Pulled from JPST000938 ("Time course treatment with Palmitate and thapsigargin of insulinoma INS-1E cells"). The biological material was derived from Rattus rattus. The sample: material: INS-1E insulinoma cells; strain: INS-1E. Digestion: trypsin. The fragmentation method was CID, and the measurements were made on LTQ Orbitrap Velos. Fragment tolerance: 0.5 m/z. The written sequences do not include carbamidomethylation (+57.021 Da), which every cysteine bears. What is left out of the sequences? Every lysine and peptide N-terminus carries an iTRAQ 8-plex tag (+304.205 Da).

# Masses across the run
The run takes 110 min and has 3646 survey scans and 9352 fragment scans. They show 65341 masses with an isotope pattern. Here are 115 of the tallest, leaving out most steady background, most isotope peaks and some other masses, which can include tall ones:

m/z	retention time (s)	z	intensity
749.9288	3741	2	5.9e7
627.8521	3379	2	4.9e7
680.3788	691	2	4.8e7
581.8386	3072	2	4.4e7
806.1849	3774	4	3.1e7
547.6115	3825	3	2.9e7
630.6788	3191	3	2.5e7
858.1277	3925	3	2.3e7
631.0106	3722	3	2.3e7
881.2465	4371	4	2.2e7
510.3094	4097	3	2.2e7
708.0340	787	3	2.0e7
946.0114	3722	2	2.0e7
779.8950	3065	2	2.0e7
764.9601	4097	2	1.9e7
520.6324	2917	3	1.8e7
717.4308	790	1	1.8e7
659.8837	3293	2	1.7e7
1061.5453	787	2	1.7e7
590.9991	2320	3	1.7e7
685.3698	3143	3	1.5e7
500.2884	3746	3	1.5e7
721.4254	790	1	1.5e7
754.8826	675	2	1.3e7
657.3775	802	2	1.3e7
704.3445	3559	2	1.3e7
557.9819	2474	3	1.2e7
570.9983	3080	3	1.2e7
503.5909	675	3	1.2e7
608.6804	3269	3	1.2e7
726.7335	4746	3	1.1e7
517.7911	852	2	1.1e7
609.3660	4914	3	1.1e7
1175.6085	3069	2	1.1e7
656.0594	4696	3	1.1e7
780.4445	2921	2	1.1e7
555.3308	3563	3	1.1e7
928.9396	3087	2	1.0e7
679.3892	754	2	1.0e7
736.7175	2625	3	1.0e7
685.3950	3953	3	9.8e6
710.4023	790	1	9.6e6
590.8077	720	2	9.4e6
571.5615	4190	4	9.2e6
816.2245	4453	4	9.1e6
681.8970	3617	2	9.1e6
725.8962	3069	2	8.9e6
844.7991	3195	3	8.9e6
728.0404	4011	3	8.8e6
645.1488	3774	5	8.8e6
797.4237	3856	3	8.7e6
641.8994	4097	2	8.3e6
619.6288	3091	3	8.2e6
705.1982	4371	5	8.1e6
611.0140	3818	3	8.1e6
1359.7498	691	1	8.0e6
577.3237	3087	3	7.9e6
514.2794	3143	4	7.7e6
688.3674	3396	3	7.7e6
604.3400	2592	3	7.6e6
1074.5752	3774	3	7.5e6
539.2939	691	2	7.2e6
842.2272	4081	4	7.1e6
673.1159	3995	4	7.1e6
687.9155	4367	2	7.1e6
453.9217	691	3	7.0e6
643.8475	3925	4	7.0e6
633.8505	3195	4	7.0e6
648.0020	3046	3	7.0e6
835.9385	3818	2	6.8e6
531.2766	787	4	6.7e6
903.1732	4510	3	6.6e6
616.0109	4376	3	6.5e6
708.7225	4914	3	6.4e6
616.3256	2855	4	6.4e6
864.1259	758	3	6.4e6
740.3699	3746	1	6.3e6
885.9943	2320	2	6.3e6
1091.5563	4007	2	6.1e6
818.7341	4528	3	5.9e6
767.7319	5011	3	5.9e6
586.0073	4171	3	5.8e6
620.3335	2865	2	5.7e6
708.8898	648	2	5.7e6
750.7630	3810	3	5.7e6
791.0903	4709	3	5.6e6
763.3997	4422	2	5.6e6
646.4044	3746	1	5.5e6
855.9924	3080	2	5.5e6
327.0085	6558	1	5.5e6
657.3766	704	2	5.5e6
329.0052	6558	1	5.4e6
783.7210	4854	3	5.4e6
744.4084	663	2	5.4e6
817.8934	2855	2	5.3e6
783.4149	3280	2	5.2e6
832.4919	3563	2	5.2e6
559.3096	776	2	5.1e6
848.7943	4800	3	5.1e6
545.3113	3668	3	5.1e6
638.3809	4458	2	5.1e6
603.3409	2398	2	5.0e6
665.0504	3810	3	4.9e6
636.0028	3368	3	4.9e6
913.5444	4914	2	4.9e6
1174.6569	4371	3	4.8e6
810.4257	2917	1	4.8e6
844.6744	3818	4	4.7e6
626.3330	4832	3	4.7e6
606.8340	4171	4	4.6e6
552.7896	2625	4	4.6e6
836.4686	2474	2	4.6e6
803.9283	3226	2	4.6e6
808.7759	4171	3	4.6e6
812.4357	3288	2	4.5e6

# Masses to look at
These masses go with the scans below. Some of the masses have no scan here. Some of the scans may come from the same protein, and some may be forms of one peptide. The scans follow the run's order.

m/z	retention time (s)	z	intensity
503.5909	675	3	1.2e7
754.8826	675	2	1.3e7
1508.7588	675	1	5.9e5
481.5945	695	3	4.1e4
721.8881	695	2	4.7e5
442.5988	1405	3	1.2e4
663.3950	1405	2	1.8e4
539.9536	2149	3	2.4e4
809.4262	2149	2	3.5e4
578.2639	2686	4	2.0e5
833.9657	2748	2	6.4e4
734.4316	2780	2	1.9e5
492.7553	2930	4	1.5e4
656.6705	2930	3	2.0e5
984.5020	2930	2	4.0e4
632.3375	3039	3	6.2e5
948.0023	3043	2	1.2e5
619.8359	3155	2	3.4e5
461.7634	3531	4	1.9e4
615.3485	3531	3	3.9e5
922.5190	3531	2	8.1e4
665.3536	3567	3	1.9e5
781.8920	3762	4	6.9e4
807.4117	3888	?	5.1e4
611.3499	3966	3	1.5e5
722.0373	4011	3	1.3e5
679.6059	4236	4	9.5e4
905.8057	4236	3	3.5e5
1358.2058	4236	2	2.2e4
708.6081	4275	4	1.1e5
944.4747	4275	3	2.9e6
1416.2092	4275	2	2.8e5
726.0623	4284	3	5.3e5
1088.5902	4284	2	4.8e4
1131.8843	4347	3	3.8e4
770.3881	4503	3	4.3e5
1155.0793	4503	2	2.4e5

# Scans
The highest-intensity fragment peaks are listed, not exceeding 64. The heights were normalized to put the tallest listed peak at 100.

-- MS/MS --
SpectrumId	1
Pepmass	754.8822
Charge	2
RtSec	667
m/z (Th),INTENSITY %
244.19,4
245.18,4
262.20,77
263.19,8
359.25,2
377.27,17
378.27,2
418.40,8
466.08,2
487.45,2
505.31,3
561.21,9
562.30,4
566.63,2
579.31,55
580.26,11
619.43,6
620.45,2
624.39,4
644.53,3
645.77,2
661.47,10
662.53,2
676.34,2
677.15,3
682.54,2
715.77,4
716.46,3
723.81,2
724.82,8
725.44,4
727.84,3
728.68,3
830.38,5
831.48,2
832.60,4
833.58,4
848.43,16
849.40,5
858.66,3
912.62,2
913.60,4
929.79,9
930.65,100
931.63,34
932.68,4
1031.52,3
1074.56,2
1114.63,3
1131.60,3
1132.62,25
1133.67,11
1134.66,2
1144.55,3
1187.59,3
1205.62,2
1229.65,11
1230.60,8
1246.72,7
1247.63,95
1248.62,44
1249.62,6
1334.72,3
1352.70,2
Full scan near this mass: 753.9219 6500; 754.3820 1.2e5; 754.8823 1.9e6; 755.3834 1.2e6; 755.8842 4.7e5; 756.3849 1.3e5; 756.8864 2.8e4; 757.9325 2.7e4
Peak annotations: y2 +SR at 262.20, y3 +D at 377.27, y5 +SD at 579.31, y8 +PGD at 848.43, b1 +I at 418.40, b2 +S at 505.31, b3 +R at 661.47, b6 +PGD at 930.65, b8 +SD at 1132.62, b9 +D at 1247.63, b10 +S at 1334.72, y2-H2O at 244.19, y2-NH3 at 245.18, y3-H2O at 359.25, y5-H2O at 561.21, y6-H2O at 676.34, y8-H2O at 830.38, y10-NH3 at 1074.56, b2-H2O at 487.45, b3-NH3 at 644.53, b6-H2O at 912.62, b6-NH3 at 913.60, b8-H2O at 1114.63, b9-H2O at 1229.65, y3+i at 378.27, y5+i at 580.26, b3+i at 662.53, y8-H2O+i at 831.48, y8+i at 849.40, b6+i at 931.63, b8+i at 1133.67, b9+i at 1248.62
Possible identities:
  ISRPGDSDDSR (99%)
Source protein: Heterogeneous nuclear ribonucleoprotein L (Hnrnpl, F1LQ48, Rattus norvegicus)

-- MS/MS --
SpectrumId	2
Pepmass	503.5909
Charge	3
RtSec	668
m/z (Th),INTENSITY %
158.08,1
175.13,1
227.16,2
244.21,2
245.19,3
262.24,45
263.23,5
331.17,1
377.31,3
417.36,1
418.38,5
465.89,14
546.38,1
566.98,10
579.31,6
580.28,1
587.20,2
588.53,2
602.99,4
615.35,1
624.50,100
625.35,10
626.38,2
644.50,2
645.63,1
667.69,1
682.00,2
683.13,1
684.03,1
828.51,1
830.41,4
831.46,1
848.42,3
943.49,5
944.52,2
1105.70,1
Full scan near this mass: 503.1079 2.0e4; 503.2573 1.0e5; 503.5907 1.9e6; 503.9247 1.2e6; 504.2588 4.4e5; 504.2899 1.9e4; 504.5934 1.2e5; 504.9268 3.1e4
The same neutral mass as scan 1, at another charge and at about the same time. Recurring here: scan 1's b1, y2, y3, y5 and y8.
Peak annotations: y2 +SR at 262.24, y3 +D at 377.31, y5 +SD at 579.31, y8 +PGD at 848.42, b1 +I at 418.38, b6^2 at 465.89, b8^2 +SD at 566.98, b9^2 +D at 624.50, y2-NH3 at 245.19, y8-H2O at 830.41, y5+i at 580.28, y8-H2O+i at 831.46
Possible identities:
  ISRPGDSDDSR (99%)
Source protein: Heterogeneous nuclear ribonucleoprotein L (Hnrnpl, F1LQ48, Rattus norvegicus)

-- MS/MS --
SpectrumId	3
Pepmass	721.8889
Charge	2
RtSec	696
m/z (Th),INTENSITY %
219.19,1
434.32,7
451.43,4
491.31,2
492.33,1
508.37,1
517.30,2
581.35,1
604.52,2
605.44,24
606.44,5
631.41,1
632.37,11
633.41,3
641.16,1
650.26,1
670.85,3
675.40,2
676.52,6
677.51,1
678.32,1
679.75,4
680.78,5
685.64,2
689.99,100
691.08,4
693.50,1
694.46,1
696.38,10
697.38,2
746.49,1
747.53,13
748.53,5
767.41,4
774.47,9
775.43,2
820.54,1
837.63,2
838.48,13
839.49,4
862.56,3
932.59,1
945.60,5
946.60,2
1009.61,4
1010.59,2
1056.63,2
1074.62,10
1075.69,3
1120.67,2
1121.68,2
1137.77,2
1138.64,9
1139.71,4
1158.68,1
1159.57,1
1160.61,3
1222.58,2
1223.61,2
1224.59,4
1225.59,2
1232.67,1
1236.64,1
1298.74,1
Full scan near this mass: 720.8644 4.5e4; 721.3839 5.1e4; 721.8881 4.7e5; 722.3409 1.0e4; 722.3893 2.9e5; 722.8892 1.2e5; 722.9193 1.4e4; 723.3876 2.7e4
Peak annotations: y1 +K at 451.43, y2 +G at 508.37, y3 +P at 605.44, y4 +A at 676.52, y5 +A at 747.53, y6 +D at 862.56, y7 +M(ox) at 1009.61, b3 +EM(ox)D at 696.38, b4 +A at 767.41, b5 +A at 838.48, y3+i at 606.44, y4+i at 677.51, b3+i at 697.38, y5+i at 748.53, b5+i at 839.49, y7+i at 1010.59
Possible identities:
  EM(ox)DAAPGK (99%)
Source protein: Protein SDA1 homolog (Sdad1, Q5XIQ5, Rattus norvegicus)

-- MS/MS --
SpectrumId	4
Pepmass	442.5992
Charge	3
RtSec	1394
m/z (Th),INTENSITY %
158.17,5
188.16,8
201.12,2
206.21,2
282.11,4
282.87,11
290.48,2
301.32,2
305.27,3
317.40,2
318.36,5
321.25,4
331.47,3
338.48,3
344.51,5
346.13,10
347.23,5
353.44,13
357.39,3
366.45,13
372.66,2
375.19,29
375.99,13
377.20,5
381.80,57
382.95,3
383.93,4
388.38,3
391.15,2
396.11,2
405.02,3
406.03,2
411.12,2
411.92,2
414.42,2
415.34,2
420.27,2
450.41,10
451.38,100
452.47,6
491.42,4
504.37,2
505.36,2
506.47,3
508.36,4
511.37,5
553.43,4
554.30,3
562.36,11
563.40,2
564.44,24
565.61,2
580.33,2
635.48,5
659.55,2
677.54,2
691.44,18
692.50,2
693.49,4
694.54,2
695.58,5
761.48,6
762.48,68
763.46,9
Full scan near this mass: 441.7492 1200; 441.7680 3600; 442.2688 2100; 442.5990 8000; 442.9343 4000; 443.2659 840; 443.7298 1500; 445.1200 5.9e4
Peak annotations: y1 +K at 451.38, y2 +I at 564.44, y2^2 at 282.87, y3 +A at 635.48, b1 +D at 420.27, b3 +AA at 562.36, b4 +E at 691.44, b4^2 at 346.13, b5 +A at 762.48, b5^2 at 381.80, y1+i at 452.47, b3+i at 563.40, y2+i at 565.61, b4+i at 692.50, b5+i at 763.46
Possible identities:
  DAAEAIK (98%)
Source protein: Isocitrate dehydrogenase [NADP] cytoplasmic (Idh1, P41562, Rattus norvegicus)

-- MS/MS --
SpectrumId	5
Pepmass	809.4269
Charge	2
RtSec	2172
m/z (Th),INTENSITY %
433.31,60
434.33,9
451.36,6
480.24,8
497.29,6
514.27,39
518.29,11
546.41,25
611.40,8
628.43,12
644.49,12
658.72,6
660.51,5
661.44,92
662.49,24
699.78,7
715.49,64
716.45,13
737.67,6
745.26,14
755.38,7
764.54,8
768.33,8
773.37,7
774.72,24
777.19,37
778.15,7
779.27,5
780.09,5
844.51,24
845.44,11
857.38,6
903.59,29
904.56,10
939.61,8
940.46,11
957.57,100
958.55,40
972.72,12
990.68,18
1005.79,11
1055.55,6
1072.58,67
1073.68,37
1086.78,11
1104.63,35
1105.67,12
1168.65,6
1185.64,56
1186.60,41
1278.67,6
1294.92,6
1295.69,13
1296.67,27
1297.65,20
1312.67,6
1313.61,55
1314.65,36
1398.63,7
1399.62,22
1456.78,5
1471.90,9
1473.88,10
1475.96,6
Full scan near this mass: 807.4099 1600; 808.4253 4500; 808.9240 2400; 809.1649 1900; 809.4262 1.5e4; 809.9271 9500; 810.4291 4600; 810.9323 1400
Peak annotations: y4 at 514.27, y5 +N at 628.43, y6 +S at 715.49, y7 +E at 844.51, y8 +L at 957.57, y9 +D at 1072.58, y10 +I at 1185.64, b1 +Q at 433.31, b2 +I at 546.41, b3 +D at 661.44, b4 +L at 774.72, b5 +E at 903.59, b6 +S at 990.68, b7 +N at 1104.63, y4-NH3 at 497.29, y5-NH3 at 611.40, y8-H2O at 939.61, y8-NH3 at 940.46, y9-NH3 at 1055.55, y10-NH3 at 1168.65, b3-NH3 at 644.49, b9-NH3 at 1312.67, a2 at 518.29, b1+i at 434.33, b3+i at 662.49, y6+i at 716.45, y7+i at 845.44, b5+i at 904.56, y8+i at 958.55, y9+i at 1073.68, b7+i at 1105.67, y10+i at 1186.60
Possible identities:
  QIDLESNPQNR (99%)
Source protein: Helicase with zinc finger (Helz, A0A8I6AMR5, Rattus norvegicus)

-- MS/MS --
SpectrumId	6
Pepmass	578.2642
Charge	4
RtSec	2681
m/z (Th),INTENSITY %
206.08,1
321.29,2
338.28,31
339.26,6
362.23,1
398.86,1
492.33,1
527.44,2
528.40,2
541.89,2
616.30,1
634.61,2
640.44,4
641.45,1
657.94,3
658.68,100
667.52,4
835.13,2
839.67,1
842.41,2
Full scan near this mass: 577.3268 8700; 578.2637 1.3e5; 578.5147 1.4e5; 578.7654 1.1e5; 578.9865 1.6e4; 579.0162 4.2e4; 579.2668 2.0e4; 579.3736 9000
Peak annotations: y2 +YR at 338.28, b3 +GYD at 640.44, b10^3 at 527.44, b13^3 +DYD at 658.68, y2-NH3 at 321.29, y6-H2O at 842.41, b3+i at 641.45
Possible identities:
  GYDRGYDRYEDYDYR (90%)
Source protein: Transformer 2 alpha (Tra2a, A0A8J8Y9E0, Rattus norvegicus)

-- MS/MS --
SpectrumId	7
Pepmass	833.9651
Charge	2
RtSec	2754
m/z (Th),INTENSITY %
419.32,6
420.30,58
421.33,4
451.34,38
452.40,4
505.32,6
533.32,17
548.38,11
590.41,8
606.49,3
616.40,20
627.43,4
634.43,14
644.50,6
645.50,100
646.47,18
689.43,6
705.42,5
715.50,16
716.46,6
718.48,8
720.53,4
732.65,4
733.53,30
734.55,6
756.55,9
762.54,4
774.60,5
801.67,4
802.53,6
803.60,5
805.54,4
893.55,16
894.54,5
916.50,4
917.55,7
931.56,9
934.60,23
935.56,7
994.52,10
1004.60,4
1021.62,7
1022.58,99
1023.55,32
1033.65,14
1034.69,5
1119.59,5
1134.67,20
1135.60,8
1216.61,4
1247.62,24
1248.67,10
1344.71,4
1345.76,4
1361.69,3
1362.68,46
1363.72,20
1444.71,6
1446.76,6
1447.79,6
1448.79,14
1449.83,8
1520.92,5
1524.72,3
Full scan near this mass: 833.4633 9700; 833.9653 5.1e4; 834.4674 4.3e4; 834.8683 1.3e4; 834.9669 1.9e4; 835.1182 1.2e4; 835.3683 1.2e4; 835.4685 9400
Peak annotations: y1 +K at 451.34, y2 +P at 548.38, y3 +P at 645.50, y4 +E at 774.60, y5 +C at 934.60, y6 +V at 1033.65, y7 +T at 1134.67, y8 +I at 1247.62, b1 +D at 420.30, b2 +I at 533.32, b3 +T at 634.43, b4 +V at 733.53, b5 +C at 893.55, b6 +E at 1022.58, b7 +P at 1119.59, b8 +P at 1216.61, y3-H2O at 627.43, y4-H2O at 756.55, y5-H2O at 916.50, y5-NH3 at 917.55, b3-H2O at 616.40, b4-H2O at 715.50, b6-H2O at 1004.60, a2 at 505.32, a3 at 606.49, a6 at 994.52, b1+i at 421.33, y1+i at 452.40, y3+i at 646.47, b4-H2O+i at 716.46, b4+i at 734.55, b5+i at 894.54, y5+i at 935.56, b6+i at 1023.55, y6+i at 1034.69, y7+i at 1135.60, y8+i at 1248.67
Possible identities:
  DITVCEPPK (50%)
  DLTVCEPPK (50%)
Source protein: LSM family member 14B (Lsm14b, A0A0G2JZY0, Rattus norvegicus)

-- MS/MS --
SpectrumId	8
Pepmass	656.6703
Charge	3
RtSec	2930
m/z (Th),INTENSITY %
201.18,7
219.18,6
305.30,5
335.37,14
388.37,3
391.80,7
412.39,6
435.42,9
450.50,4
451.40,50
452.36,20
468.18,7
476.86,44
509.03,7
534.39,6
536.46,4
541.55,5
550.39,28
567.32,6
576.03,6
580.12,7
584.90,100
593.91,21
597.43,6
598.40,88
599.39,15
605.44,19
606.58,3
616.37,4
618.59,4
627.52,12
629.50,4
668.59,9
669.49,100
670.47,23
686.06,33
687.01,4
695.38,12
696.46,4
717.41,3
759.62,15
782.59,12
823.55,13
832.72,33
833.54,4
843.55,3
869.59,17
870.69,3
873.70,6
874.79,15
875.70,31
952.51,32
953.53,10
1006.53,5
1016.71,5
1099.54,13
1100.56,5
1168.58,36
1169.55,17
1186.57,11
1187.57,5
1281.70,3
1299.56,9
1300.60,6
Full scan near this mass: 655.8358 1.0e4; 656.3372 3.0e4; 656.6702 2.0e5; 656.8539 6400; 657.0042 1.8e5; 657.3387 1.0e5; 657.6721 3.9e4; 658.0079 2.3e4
Peak annotations: y1 +K at 451.40, y2 +M(ox) at 598.40, y3 +A at 669.49, y3^2 at 335.37, y4 +I at 782.59, y4^2 at 391.80, y5 +S at 869.59, y5^2 at 435.42, y6 +F at 1016.71, y6^2 at 509.03, b2 +M(ox)D at 567.32, b3 +Q at 695.38, b4 +Q at 823.55, b5 +E at 952.51, b5^2 at 476.86, b6 +F at 1099.54, b6^2 at 550.39, b7 +S at 1186.57, b7^2 at 593.91, b8 +I at 1299.56, b9^2 +A at 686.06, b10^2 +M(ox) at 759.62, b7-H2O at 1168.58, b7-H2O^2 at 584.90, b8-H2O at 1281.70, y2+i at 599.39, y3+i at 670.47, b3+i at 696.46, y5+i at 870.69, b5+i at 953.53, b6+i at 1100.56, b7-H2O+i at 1169.55, b7+i at 1187.57, b8+i at 1300.60
Possible identities:
  M(ox)DQQEFSIAM(ox)K (99%)
Source protein: Intersectin 2 (Itsn2, A0A8I6A8K6, Rattus norvegicus)

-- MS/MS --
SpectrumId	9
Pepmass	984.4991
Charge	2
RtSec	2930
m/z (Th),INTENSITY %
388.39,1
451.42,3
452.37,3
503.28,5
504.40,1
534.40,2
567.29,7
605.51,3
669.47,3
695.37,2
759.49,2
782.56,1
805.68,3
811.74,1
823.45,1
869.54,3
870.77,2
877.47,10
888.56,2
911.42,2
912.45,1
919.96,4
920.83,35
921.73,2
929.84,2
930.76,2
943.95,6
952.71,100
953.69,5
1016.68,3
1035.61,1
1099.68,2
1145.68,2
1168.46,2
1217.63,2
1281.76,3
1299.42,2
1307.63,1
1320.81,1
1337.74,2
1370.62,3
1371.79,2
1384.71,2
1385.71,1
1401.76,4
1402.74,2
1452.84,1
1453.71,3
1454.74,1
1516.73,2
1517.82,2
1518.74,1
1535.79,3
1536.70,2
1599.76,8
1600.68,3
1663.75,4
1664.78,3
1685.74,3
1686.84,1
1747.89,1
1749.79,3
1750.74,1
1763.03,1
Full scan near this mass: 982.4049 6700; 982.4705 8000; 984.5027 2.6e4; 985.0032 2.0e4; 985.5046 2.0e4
Same neutral mass as scan 8, at another charge and at about the same time. Shared peaks include scan 8's b4, b5, b6, y1, y3, y4, y5 and y6.
Peak annotations: y1 +K at 451.42, y3 +AM(ox) at 669.47, y4 +I at 782.56, y5 +S at 869.54, y6 +F at 1016.68, y9 +QQE at 1401.76, b2 +M(ox)D at 567.29, b3 +Q at 695.37, b4 +Q at 823.45, b5 +E at 952.71, b6 +F at 1099.68, b9 +SIA at 1370.62, b10 +M(ox) at 1517.82, y9-NH3 at 1384.71, b8-H2O at 1281.76, b5+i at 953.69, b9+i at 1371.79, y9-NH3+i at 1385.71, y9+i at 1402.74, b10+i at 1518.74
Possible identities:
  M(ox)DQQEFSIAM(ox)K (99%)
Source protein: Intersectin 2 (Itsn2, A0A8I6A8K6, Rattus norvegicus)

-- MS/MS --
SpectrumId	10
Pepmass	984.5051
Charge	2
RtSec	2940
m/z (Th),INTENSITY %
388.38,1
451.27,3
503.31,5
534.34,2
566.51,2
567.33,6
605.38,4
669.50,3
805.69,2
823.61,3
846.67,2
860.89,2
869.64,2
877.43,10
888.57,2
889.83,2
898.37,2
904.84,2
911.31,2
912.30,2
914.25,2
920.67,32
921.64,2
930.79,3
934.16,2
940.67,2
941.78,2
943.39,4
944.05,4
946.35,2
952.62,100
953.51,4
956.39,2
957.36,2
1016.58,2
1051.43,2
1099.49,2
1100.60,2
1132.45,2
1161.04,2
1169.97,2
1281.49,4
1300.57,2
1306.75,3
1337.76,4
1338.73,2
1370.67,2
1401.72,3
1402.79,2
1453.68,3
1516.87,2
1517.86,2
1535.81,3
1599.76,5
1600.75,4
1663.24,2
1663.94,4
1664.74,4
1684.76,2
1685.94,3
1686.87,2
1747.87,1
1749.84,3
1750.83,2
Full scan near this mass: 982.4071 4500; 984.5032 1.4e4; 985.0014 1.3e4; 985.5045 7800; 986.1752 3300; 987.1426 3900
The same neutral mass as scan 8, in a different charge state and at about the same time. The peaks in common include scan 8's b2, b4, b5, b6, y1, y3, y5 and y6.
Peak annotations: y1 +K at 451.27, y3 +AM(ox) at 669.50, y5 +SI at 869.64, y6 +F at 1016.58, y9 +QQE at 1401.72, b2 +M(ox)D at 567.33, b4 +QQ at 823.61, b5 +E at 952.62, b6 +F at 1099.49, b10 at 1517.86, b5+i at 953.51, b6+i at 1100.60, y9+i at 1402.79
Possible identities:
  M(ox)DQQEFSIAM(ox)K (99%)
Source protein: Intersectin 2 (Itsn2, A0A8I6A8K6, Rattus norvegicus)

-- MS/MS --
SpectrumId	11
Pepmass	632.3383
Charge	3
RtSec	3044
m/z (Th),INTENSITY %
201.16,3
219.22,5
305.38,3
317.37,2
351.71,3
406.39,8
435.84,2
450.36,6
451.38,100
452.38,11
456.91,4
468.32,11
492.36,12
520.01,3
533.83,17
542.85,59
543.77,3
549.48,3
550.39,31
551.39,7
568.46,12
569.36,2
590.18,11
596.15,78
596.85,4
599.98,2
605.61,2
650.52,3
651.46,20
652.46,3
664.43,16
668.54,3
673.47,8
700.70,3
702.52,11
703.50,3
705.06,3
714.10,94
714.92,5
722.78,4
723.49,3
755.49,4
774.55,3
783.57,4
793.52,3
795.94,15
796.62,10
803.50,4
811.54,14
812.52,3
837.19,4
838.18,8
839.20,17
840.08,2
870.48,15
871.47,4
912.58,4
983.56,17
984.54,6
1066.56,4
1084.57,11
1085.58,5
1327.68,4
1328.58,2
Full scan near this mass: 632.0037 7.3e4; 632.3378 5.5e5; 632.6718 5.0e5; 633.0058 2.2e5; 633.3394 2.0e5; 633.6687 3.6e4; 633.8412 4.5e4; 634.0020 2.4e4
Peak annotations: y1 +K at 451.38, y2 +V at 550.39, y3 +T at 651.46, y4 +C at 811.54, y4^2 at 406.39, y5 +T at 912.58, y5^2 at 456.91, b1 +Y at 468.32, b4 +TGE at 755.49, b5 +D at 870.48, b5^2 at 435.84, b6 +L at 983.56, b6^2 at 492.36, b7 +T at 1084.57, b7^2 at 542.85, b9^2 +CT at 673.47, y4-H2O at 793.52, b7-H2O at 1066.56, b7-H2O^2 at 533.83, b9-H2O at 1327.68, b10-H2O^2 or y10^2 at 714.10, y1+i at 452.38, y3+i at 652.46, y4+i at 812.52, b5+i at 871.47, b6+i at 984.54, b7+i at 1085.58, b9-H2O+i at 1328.58
Possible identities:
  YTGEDLTCTVK (99%)
Source protein: Fibronectin type III domain containing 3B (Fndc3b, A0ABK0LL52, Rattus norvegicus)

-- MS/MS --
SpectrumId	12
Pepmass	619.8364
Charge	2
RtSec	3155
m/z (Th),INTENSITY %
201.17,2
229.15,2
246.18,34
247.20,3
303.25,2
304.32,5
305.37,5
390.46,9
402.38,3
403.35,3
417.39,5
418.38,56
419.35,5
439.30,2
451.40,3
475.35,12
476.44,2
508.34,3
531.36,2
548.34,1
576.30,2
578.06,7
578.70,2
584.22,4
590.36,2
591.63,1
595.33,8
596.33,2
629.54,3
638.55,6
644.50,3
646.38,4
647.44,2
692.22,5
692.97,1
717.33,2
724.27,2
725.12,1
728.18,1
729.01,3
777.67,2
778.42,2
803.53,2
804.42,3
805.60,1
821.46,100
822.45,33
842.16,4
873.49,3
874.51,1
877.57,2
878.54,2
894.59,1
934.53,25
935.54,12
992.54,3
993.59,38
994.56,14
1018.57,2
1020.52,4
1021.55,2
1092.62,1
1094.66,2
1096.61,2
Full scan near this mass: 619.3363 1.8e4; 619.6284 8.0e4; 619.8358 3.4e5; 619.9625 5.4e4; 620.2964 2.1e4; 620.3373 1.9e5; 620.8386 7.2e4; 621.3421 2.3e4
Peak annotations: -
Possible identities: no reliable match

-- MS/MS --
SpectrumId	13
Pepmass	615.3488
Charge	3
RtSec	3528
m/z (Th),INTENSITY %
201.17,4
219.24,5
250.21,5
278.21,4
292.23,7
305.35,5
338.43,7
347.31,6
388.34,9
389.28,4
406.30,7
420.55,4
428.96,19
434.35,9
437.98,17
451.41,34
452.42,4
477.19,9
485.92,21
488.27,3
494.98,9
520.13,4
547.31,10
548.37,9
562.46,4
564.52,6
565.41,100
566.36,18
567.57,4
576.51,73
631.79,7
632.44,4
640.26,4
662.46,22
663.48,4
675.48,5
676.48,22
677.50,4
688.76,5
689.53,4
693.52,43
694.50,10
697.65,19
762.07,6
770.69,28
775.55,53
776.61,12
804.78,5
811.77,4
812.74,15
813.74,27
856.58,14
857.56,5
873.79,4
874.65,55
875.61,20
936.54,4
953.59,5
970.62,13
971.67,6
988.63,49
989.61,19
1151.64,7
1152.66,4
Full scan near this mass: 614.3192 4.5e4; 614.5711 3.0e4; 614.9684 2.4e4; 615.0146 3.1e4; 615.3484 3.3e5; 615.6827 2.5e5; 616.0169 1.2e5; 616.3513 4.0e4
Peak annotations: y1 +K at 451.41, y2 +N at 565.41, y3 +Q at 693.52, y3^2 at 347.31, y4 +Y at 856.58, y5 +N at 970.62, b1 +E at 434.35, b3 +LD at 662.46, b4 +L at 775.55, b4^2 at 388.34, b5 +V at 874.65, b5^2 at 437.98, b6 +N at 988.63, b6^2 at 494.98, b7 +Y at 1151.64, b7^2 at 576.51, b9^2 +QN at 697.65, y3-H2O at 675.48, y3-NH3 at 676.48, y5-NH3 at 953.59, a1 at 406.30, y4^2 or b5-H2O^2 at 428.96, y5^2 or b6-H2O^2 at 485.92, b2 or y2-H2O at 547.31, y1+i at 452.42, y2+i at 566.36, b3+i at 663.48, y3-NH3+i at 677.50, y3+i at 694.50, b4+i at 776.61, y4+i at 857.56, b5+i at 875.61, b6+i at 989.61, b7+i at 1152.66
Possible identities:
  ELDLVNYQNK (99%)
Source protein: Cytoplasmic dynein 1 heavy chain 1 (Dync1h1, P38650, Rattus norvegicus)

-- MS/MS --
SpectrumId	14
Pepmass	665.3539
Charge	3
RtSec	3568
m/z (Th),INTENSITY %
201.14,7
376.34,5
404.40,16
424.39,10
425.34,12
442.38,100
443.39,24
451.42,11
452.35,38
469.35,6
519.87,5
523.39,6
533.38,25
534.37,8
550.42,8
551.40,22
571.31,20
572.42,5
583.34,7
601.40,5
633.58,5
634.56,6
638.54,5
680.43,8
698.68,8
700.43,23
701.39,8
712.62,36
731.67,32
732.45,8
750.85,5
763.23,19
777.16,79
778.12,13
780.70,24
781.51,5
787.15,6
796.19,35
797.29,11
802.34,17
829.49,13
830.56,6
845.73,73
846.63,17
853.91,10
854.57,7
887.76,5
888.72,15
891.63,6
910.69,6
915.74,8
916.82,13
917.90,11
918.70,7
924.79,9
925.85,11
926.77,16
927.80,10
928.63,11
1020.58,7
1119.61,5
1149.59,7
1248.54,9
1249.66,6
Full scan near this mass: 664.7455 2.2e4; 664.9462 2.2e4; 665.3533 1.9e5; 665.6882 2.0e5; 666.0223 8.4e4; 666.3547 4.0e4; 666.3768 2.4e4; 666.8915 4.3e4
Peak annotations: y4 at 442.38, y5 +E at 571.31, y6 +E at 700.43, y7 +E at 829.49, y8 +V at 928.63, y12^2 at 731.67, y13^2 +E at 796.19, b1 +V at 404.40, b2 +E at 533.38, b3 +F at 680.43, b4 +T at 781.51, b5^2 +R at 469.35, b7^2 +EV at 583.34, b9^2 +EE at 712.62, b10^2 +E at 777.16, b12^2 +PG at 853.91, b13^2 +L at 910.69, y4-H2O at 424.39, y4-NH3 at 425.34, y13-H2O^2 at 787.15, a1 at 376.34, y4+i at 443.39, b2+i at 534.37, y5+i at 572.42, y6+i at 701.39, y7+i at 830.56
Possible identities:
  VEFTREVEEEPGLR (99%)
Source protein: Hypoxia up-regulated protein 1 (Hyou1, Q63617, Rattus norvegicus)

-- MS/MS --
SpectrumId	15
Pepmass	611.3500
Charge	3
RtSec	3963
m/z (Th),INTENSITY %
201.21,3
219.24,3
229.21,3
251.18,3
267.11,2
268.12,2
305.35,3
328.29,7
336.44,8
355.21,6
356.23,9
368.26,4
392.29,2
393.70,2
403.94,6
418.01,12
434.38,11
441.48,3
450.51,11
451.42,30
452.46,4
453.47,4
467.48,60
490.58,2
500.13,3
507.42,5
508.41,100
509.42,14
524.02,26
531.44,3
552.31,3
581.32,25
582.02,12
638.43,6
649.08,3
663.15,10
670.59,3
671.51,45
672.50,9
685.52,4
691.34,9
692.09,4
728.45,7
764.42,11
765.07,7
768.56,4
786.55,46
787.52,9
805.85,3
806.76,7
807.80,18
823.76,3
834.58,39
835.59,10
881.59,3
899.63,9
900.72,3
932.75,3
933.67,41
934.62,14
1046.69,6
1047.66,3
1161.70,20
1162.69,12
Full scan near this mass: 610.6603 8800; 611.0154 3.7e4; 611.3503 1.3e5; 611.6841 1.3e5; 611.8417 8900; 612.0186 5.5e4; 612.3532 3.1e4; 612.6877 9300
Peak annotations: y1 +K at 451.42, y2 +G at 508.41, y3 +Y at 671.51, y3^2 at 336.44, y4 +D at 786.55, y5 +I at 899.63, y5^2 at 450.51, y6^2 +V at 500.13, b1 +E at 434.38, b3 +FG at 638.43, b5 +PV at 834.58, b5^2 at 418.01, b6 +V at 933.67, b6^2 at 467.48, b7 +I at 1046.69, b7^2 at 524.02, b8 +D at 1161.70, b9^2 +Y at 663.15, y4-H2O at 768.56, y5-H2O at 881.59, b2 or b8^2 at 581.32, y1+i at 452.46, y2+i at 509.42, y3+i at 672.50, y4+i at 787.52, b5+i at 835.59, y5+i at 900.72, b6+i at 934.62, b7+i at 1047.66, b8+i at 1162.69
Possible identities:
  EFGPVVIDYGK (99%)
Source protein: Cytoplasmic dynein 1 heavy chain 1 (Dync1h1, P38650, Rattus norvegicus)

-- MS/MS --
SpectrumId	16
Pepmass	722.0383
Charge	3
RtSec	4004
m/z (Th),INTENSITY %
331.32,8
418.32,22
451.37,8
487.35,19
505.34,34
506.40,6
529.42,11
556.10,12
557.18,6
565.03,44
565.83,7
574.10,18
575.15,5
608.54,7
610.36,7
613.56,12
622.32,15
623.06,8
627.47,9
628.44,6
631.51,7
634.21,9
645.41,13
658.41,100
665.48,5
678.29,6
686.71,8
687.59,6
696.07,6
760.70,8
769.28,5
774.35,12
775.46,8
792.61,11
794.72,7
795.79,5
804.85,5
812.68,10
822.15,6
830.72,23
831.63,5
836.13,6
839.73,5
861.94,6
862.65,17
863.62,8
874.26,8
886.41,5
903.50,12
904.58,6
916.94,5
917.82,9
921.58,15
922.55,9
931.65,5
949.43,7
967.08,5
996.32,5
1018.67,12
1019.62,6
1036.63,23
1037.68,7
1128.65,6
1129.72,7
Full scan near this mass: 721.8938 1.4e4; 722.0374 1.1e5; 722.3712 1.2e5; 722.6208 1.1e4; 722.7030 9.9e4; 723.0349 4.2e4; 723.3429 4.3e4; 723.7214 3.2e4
Peak annotations: y3 +VGR at 331.32, y6 +AQD at 645.41, y8 +E(-h2o)F at 903.50, y10 +PQ at 1128.65, y10^2 at 565.03, y11^2 +S at 608.54, y15^2 at 830.72, b1 +L at 418.32, b2 +S at 505.34, b5 +PPY at 862.65, b7 +SS at 1036.63, b9^2 +PQ at 631.51, b14^2 at 917.82, b15^2 +V at 967.08, y6-H2O at 627.47, y7-H2O at 774.35, b2-H2O at 487.35, b6-H2O at 931.65, b7-H2O at 1018.67, b9-H2O^2 at 622.32, a6 at 921.58, b2+i at 506.40, b5+i at 863.62, y8+i at 904.58, b7-H2O+i at 1019.62, b7+i at 1037.68
Possible identities:
  LSPPYSSPQE(-h2o)FAQDVGR (75%)
  other (25%)
Source protein: Transcription intermediary factor 1-beta (Trim28, O08629, Rattus norvegicus), if the peptide is right

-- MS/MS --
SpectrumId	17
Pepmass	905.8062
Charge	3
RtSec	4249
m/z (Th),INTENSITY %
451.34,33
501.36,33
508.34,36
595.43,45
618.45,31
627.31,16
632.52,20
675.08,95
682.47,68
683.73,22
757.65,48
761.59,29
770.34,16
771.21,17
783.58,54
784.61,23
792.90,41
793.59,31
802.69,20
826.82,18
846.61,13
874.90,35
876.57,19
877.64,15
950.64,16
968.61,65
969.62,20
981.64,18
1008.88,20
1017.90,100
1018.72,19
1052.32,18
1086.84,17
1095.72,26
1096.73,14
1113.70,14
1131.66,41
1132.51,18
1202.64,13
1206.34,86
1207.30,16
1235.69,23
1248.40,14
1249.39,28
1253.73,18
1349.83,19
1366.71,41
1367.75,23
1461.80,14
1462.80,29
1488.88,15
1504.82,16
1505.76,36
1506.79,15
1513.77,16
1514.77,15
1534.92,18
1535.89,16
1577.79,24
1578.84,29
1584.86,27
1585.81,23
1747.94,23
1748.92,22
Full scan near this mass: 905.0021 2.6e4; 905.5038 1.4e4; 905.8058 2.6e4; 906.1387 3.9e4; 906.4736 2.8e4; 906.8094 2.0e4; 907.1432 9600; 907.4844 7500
Peak annotations: y1 +K at 451.34, y2 +G at 508.34, y3 +S at 595.43, y4 +S at 682.47, y5 +T at 783.58, y7 +GQ at 968.61, y8 +Y at 1131.66, y9 +A at 1202.64, y10 +F at 1349.83, y11 +I at 1462.80, b3 +DVL at 632.52, b4 +E at 761.59, b6 +GY at 981.64, b9 +NGT at 1253.73, b10 +I at 1366.71, b11 +F at 1513.77, b11^2 at 757.65, b12 +A at 1584.86, b12^2 at 792.90, b13 +Y at 1747.94, b13^2 at 874.90, b16^2 +GQT at 1017.90, y7-H2O at 950.64, y8-H2O at 1113.70, b2-H2O at 501.36, b9-H2O at 1235.69, b17-H2O^2 at 1052.32, b10-H2O^2 or y10^2 at 675.08, b18-H2O^2 or b7 at 1095.72, y5+i at 784.61, y7+i at 969.62, y8+i at 1132.51, b10+i at 1367.75, b11+i at 1514.77, b12+i at 1585.81, b13+i at 1748.92
Possible identities:
  DVLEGYNGTIFAYGQTSSGK (99%)
Source protein: Kinesin-1 heavy chain (Kif5b, Q2PQA9, Rattus norvegicus) (or a close relative)

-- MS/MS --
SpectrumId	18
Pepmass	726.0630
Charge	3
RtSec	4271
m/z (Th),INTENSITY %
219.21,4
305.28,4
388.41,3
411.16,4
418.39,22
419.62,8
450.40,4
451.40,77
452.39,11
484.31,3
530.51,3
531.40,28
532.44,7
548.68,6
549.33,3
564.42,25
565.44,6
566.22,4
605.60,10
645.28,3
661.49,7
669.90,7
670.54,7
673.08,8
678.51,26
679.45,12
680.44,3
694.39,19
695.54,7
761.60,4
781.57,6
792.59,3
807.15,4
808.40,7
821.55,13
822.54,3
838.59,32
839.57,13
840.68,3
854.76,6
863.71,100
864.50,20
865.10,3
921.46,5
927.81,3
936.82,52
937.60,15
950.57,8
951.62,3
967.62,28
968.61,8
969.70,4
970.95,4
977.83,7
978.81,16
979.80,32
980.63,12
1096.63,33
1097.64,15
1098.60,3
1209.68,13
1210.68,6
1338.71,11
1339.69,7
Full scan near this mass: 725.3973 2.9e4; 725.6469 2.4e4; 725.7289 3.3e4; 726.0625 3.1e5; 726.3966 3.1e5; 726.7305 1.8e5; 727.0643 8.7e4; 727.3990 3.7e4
Peak annotations: y1 +K at 451.40, y2 +L at 564.42, y3 +N at 678.51, b1 +I at 418.39, b2 +I at 531.40, b3 +Y at 694.39, b4 +S at 781.57, b7 +GEE at 1096.63, b11^2 at 807.15, b12^2 +L at 863.71, y5-NH3 at 950.57, y7^2 or b8^2 at 605.60, y4-NH3 or b5-NH3 at 821.55, b5 or y4 at 838.59, b6 or y5 at 967.62, y7 or b8 at 1209.68, y8 or b9 at 1338.71, y1+i at 452.39, b2+i at 532.44, y2+i at 565.44, y3+i at 679.45, b3+i at 695.54, y5-NH3+i at 951.62, b7+i at 1097.64
Possible identities:
  IIYSGEELECNLK (99%)
Source protein: Fibronectin type III domain containing 3B (Fndc3b, A0ABK0LL52, Rattus norvegicus)

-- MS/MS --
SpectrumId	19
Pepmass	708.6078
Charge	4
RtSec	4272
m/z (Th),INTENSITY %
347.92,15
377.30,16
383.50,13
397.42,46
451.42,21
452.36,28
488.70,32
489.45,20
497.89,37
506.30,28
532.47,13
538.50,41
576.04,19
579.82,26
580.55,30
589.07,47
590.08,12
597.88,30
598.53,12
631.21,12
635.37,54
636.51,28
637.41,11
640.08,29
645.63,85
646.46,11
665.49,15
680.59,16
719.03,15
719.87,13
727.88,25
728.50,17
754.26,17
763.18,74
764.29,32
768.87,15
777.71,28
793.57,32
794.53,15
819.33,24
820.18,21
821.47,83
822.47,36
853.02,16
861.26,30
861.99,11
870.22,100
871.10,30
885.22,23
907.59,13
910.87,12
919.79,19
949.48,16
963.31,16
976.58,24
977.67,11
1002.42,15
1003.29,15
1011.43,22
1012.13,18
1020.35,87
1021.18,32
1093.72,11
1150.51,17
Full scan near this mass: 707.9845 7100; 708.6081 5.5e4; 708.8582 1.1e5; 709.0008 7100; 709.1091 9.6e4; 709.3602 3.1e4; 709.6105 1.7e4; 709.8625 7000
Peak annotations: y3 +TTR at 377.30, y4 +E at 506.30, y5 +E at 635.37, y7 +GE at 821.47, y8 +Q at 949.48, y9^2 +N at 532.47, y10 +S at 1150.51, y10^2 at 576.04, y11^2 +Q at 640.08, y13^2 +FV at 763.18, y15^2 +TL at 870.22, y16^2 +V at 919.79, y17^2 +S at 963.31, y18^2 +N at 1020.35, b1 +F at 452.36, b2 +Q at 580.55, b4 +NV at 793.57, b5 +N at 907.59, b7 +SV at 1093.72, b11^2 at 777.71, b13^2 +QS at 885.22, b6-H2O at 976.58, y5+i at 636.51, b4+i at 794.53, y7+i at 822.47, b6-H2O+i at 977.67
Possible identities:
  FQNVNSVTLFVQSNQGEEETTR (99%)
Source protein: Thioredoxin-like protein 1 (Txnl1, Q920J4, Rattus norvegicus)

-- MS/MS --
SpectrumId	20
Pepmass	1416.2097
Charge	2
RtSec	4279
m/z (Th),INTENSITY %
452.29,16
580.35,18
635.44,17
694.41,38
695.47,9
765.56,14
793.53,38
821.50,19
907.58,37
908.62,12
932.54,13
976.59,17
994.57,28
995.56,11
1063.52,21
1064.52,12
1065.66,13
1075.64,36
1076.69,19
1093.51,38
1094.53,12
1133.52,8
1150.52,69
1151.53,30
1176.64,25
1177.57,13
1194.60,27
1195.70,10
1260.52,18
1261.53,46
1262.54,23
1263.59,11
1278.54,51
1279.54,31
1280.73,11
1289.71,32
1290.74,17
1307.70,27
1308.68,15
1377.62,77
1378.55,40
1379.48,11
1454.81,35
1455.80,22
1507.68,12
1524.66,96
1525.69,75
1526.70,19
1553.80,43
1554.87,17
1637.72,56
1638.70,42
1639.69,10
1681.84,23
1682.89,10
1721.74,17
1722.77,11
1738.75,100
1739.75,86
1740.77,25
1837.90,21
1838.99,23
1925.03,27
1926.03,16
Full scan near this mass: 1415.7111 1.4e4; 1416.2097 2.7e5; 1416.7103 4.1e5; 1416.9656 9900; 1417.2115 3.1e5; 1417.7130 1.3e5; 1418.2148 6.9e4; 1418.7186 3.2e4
The same neutral mass as scan 19, in a different charge state and at about the same time. Recurring here: scan 19's b1, b2, b4, b5, b7, y5, y7 and y10.
Peak annotations: y5 at 635.44, y7 +GE at 821.50, y9 +NQ at 1063.52, y10 +S at 1150.52, y11 +Q at 1278.54, y12 +V at 1377.62, y13 +F at 1524.66, y14 +L at 1637.72, y15 +T at 1738.75, y16 +V at 1837.90, y17 +S at 1925.03, b1 +F at 452.29, b2 +Q at 580.35, b3 +N at 694.41, b4 +V at 793.53, b5 +N at 907.58, b6 +S at 994.57, b7 +V at 1093.51, b8 +T at 1194.60, b9 +L at 1307.70, b10 +F at 1454.81, b11 +V at 1553.80, b12 +Q at 1681.84, y10-NH3 at 1133.52, y11-H2O at 1260.52, y11-NH3 at 1261.53, y13-NH3 at 1507.68, y15-NH3 at 1721.74, b6-H2O at 976.59, b7-H2O at 1075.64, b8-H2O at 1176.64, b9-H2O at 1289.71, a7 at 1065.66, b3+i at 695.47, b5+i at 908.62, b6+i at 995.56, y9+i at 1064.52, b7-H2O+i at 1076.69, b7+i at 1094.53, y10+i at 1151.53, b8+i at 1195.70, y11-NH3+i at 1262.54, y11+i at 1279.54, b9+i at 1308.68, y12+i at 1378.55, b10+i at 1455.80, y13+i at 1525.69, b11+i at 1554.87, y14+i at 1638.70, b12+i at 1682.89, y15-NH3+i at 1722.77, y15+i at 1739.75, y16+i at 1838.99, y17+i at 1926.03
Possible identities:
  FQNVNSVTLFVQSNQGEEETTR (99%)
Source protein: Thioredoxin-like protein 1 (Txnl1, Q920J4, Rattus norvegicus)

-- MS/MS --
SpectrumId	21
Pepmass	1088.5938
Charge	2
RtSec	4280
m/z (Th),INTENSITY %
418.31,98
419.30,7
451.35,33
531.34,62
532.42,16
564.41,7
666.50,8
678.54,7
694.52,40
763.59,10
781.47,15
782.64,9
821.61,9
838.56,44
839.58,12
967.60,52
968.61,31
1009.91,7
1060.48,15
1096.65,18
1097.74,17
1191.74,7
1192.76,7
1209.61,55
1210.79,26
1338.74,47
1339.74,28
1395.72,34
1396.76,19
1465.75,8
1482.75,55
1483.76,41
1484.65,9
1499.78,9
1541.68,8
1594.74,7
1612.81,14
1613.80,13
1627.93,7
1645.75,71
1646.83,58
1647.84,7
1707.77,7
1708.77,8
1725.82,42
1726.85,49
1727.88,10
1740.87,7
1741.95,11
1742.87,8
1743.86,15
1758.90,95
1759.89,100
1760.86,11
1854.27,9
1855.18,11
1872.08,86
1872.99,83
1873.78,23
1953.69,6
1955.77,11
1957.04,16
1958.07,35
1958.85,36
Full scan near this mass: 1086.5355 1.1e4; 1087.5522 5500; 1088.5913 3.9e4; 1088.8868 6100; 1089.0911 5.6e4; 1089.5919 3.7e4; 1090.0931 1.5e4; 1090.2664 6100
Same neutral mass as scan 18, at another charge and at about the same time. Recurring here: that scan's b1, b2, b3, b4, b7, y1, y2 and y3.
Peak annotations: y1 +K at 451.35, y2 +L at 564.41, y3 +N at 678.54, y7 at 1209.61, y8 +E at 1338.74, y9 +G at 1395.72, y10 +S at 1482.75, y11 +Y at 1645.75, y12 +I at 1758.90, b1 +I at 418.31, b2 +I at 531.34, b3 +Y at 694.52, b4 +S at 781.47, b7 +GEE at 1096.65, b11 at 1612.81, b12 +L at 1725.82, y10-NH3 at 1465.75, y11-H2O at 1627.93, y12-H2O at 1740.87, y12-NH3 at 1741.95, b4-H2O at 763.59, b11-H2O at 1594.74, b12-H2O at 1707.77, b12-NH3 at 1708.77, a3 at 666.50, b5 or y4 at 838.56, y5 or b6 at 967.60, b1+i at 419.30, b2+i at 532.42, b4+i at 782.64, y7+i at 1210.79, y8+i at 1339.74, y9+i at 1396.76, y10+i at 1483.76, b11+i at 1613.80, y11+i at 1646.83, b12+i at 1726.85, y12-NH3+i at 1742.87, y12+i at 1759.89
Possible identities:
  IIYSGEELECNLK (99%)
Source protein: Fibronectin type III domain containing 3B (Fndc3b, A0ABK0LL52, Rattus norvegicus)

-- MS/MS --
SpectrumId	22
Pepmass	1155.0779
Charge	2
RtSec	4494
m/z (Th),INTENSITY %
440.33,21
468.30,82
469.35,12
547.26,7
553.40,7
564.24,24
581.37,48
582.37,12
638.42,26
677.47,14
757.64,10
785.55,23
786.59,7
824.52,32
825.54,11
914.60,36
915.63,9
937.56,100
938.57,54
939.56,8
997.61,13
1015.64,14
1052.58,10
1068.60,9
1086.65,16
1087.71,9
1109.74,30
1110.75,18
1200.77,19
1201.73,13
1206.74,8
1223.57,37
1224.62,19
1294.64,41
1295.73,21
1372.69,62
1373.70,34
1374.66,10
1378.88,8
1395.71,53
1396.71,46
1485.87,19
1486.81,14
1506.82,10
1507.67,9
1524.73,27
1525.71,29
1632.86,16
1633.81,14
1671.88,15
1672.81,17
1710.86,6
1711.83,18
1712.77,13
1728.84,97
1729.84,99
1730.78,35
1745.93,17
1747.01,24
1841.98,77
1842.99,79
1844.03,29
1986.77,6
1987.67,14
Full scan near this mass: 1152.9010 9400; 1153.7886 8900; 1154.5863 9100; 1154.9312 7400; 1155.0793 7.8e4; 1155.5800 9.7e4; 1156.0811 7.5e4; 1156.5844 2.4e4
Peak annotations: y4 at 564.24, y5 +I at 677.47, y6 +F at 824.52, y7 +I at 937.56, y8 +D at 1052.58, y9 +G at 1109.74, y10 +N at 1223.57, y11 +A at 1294.64, y12 +T at 1395.71, y13 +E at 1524.73, y14 +F at 1671.88, y15 +G at 1728.84, y16 +I at 1841.98, b1 +Y at 468.30, b2 +I at 581.37, b3 +G at 638.42, b4 +F at 785.55, b5 +E at 914.60, b6 +T at 1015.64, b7 +A at 1086.65, b8 +N at 1200.77, b10 +GD at 1372.69, b11 +I at 1485.87, b12 +F at 1632.86, b13 +I at 1745.93, y4-NH3 at 547.26, y10-NH3 at 1206.74, y13-H2O at 1506.82, y15-H2O at 1710.86, y15-NH3 at 1711.83, b6-H2O at 997.61, b7-H2O at 1068.60, a1 at 440.33, a2 at 553.40, b1+i at 469.35, b2+i at 582.37, b4+i at 786.59, y6+i at 825.54, b5+i at 915.63, y7+i at 938.57, b7+i at 1087.71, y9+i at 1110.75, b8+i at 1201.73, y10+i at 1224.62, y11+i at 1295.73, b10+i at 1373.70, y12+i at 1396.71, b11+i at 1486.81, y13+i at 1525.71, b12+i at 1633.81, y14+i at 1672.81, y15-NH3+i at 1712.77, y15+i at 1729.84, y16+i at 1842.99
Possible identities:
  YIGFETANGDIFICTQR (99%)
Source protein: Leucine--tRNA ligase, cytoplasmic (Lars1, Q5PPJ6, Rattus norvegicus)

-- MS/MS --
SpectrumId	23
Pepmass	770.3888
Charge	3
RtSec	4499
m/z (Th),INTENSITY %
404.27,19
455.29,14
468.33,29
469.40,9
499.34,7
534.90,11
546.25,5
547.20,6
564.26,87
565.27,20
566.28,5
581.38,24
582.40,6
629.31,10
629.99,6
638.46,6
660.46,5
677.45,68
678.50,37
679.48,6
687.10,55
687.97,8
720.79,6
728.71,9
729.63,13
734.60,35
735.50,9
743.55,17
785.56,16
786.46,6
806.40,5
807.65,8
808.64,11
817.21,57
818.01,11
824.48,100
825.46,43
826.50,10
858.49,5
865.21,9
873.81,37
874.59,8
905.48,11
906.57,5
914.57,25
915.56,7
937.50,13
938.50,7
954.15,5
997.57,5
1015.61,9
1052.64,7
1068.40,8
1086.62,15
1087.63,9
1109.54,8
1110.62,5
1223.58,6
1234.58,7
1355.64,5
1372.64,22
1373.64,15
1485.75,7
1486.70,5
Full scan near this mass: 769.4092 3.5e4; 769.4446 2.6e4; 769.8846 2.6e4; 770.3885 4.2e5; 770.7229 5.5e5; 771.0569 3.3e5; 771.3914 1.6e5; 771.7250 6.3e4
Same neutral mass as scan 22, at another charge and at about the same time. Recurring here: that scan's b11, y4, y5, y6, y7, y8, y9 and y10.
Peak annotations: y3 +TQR at 404.27, y4 +C at 564.26, y5 +I at 677.45, y6 +F at 824.48, y7 +I at 937.50, y8 +D at 1052.64, y9 +G at 1109.54, y10 +N at 1223.58, y15^2 at 865.21, b1 +Y at 468.33, b2 +I at 581.38, b3 +G at 638.46, b4 +F at 785.56, b5 +E at 914.57, b6 +T at 1015.61, b7 +A at 1086.62, b9^2 +NG at 629.31, b10 +D at 1372.64, b10^2 at 687.10, b11 +I at 1485.75, b11^2 at 743.55, b12^2 +F at 817.21, b13^2 +I at 873.81, b16^2 +CTQ at 1068.40, y6-H2O at 806.40, b6-H2O at 997.57, b10-NH3 at 1355.64, b11-H2O^2 at 734.60, b1+i at 469.40, y4+i at 565.27, b2+i at 582.40, y5+i at 678.50, b4+i at 786.46, y6+i at 825.46, b5+i at 915.56, y7+i at 938.50, b7+i at 1087.63, y9+i at 1110.62, b10+i at 1373.64, b11+i at 1486.70
Possible identities:
  YIGFETANGDIFICTQR (99%)
Source protein: Leucine--tRNA ligase, cytoplasmic (Lars1, Q5PPJ6, Rattus norvegicus)

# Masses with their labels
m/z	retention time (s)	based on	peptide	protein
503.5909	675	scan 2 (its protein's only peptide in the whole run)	ISRPGDSDDSR	Hnrnpl (rests on one peptide)
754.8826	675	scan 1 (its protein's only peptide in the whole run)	ISRPGDSDDSR	Hnrnpl (rests on one peptide)
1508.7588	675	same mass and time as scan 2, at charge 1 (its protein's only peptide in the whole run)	ISRPGDSDDSR	Hnrnpl (rests on one peptide)
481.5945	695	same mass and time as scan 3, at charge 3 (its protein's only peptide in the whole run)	EM(ox)DAAPGK	Sdad1 (rests on one peptide)
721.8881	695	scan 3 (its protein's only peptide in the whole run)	EM(ox)DAAPGK	Sdad1 (rests on one peptide)
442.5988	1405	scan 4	DAAEAIK	Idh1
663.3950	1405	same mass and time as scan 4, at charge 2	DAAEAIK	Idh1
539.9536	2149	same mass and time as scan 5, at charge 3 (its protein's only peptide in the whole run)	QIDLESNPQNR	Helz (rests on one peptide)
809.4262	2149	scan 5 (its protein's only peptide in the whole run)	QIDLESNPQNR	Helz (rests on one peptide)
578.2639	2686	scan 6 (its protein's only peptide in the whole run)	GYDRGYDRYEDYDYR	Tra2a (rests on one peptide)
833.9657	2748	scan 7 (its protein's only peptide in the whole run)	DITVCEPPK (I or L uncertain)	Lsm14b (rests on one peptide)
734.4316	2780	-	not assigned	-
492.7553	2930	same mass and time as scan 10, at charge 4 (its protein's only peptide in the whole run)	M(ox)DQQEFSIAM(ox)K	Itsn2 (rests on one peptide)
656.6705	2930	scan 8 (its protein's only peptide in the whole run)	M(ox)DQQEFSIAM(ox)K	Itsn2 (rests on one peptide)
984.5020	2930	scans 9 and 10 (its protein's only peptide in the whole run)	M(ox)DQQEFSIAM(ox)K	Itsn2 (rests on one peptide)
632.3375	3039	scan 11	YTGEDLTCTVK	Fndc3b
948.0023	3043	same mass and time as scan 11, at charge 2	YTGEDLTCTVK	Fndc3b
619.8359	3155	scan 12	not assigned	-
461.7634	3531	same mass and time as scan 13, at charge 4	ELDLVNYQNK	Dync1h1
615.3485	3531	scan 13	ELDLVNYQNK	Dync1h1
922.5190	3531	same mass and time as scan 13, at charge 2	ELDLVNYQNK	Dync1h1
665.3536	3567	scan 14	VEFTREVEEEPGLR	Hyou1
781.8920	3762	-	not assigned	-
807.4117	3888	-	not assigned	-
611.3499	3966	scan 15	EFGPVVIDYGK	Dync1h1
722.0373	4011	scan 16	LSPPYSSPQE(-h2o)FAQDVGR (uncertain)	Trim28, if the peptide is right
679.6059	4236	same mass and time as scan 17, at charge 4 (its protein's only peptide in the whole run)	DVLEGYNGTIFAYGQTSSGK	Kif5b (or a close relative) (rests on one peptide)
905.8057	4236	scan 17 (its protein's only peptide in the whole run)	DVLEGYNGTIFAYGQTSSGK	Kif5b (or a close relative) (rests on one peptide)
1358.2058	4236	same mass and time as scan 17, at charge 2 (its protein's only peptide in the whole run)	DVLEGYNGTIFAYGQTSSGK	Kif5b (or a close relative) (rests on one peptide)
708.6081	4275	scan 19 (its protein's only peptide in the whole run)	FQNVNSVTLFVQSNQGEEETTR	Txnl1 (rests on one peptide)
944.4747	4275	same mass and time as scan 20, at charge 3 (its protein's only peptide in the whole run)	FQNVNSVTLFVQSNQGEEETTR	Txnl1 (rests on one peptide)
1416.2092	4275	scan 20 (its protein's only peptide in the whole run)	FQNVNSVTLFVQSNQGEEETTR	Txnl1 (rests on one peptide)
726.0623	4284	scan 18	IIYSGEELECNLK	Fndc3b
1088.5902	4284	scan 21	IIYSGEELECNLK	Fndc3b
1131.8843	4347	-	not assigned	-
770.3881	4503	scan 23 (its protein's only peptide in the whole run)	YIGFETANGDIFICTQR	Lars1 (rests on one peptide)
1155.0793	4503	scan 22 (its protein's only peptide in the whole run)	YIGFETANGDIFICTQR	Lars1 (rests on one peptide)

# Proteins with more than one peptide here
- Scans 11, 18 and 21: 2 peptides of Fibronectin type III domain containing 3B (Fndc3b, A0ABK0LL52, Rattus norvegicus). These scans cover residues 334-346 and 529-539 of its 1207 residues.
- Scans 13 and 15: 2 peptides of Cytoplasmic dynein 1 heavy chain 1 (Dync1h1, P38650, Rattus norvegicus). These scans cover residues 1099-1109 and 1472-1481 of its 4644 residues.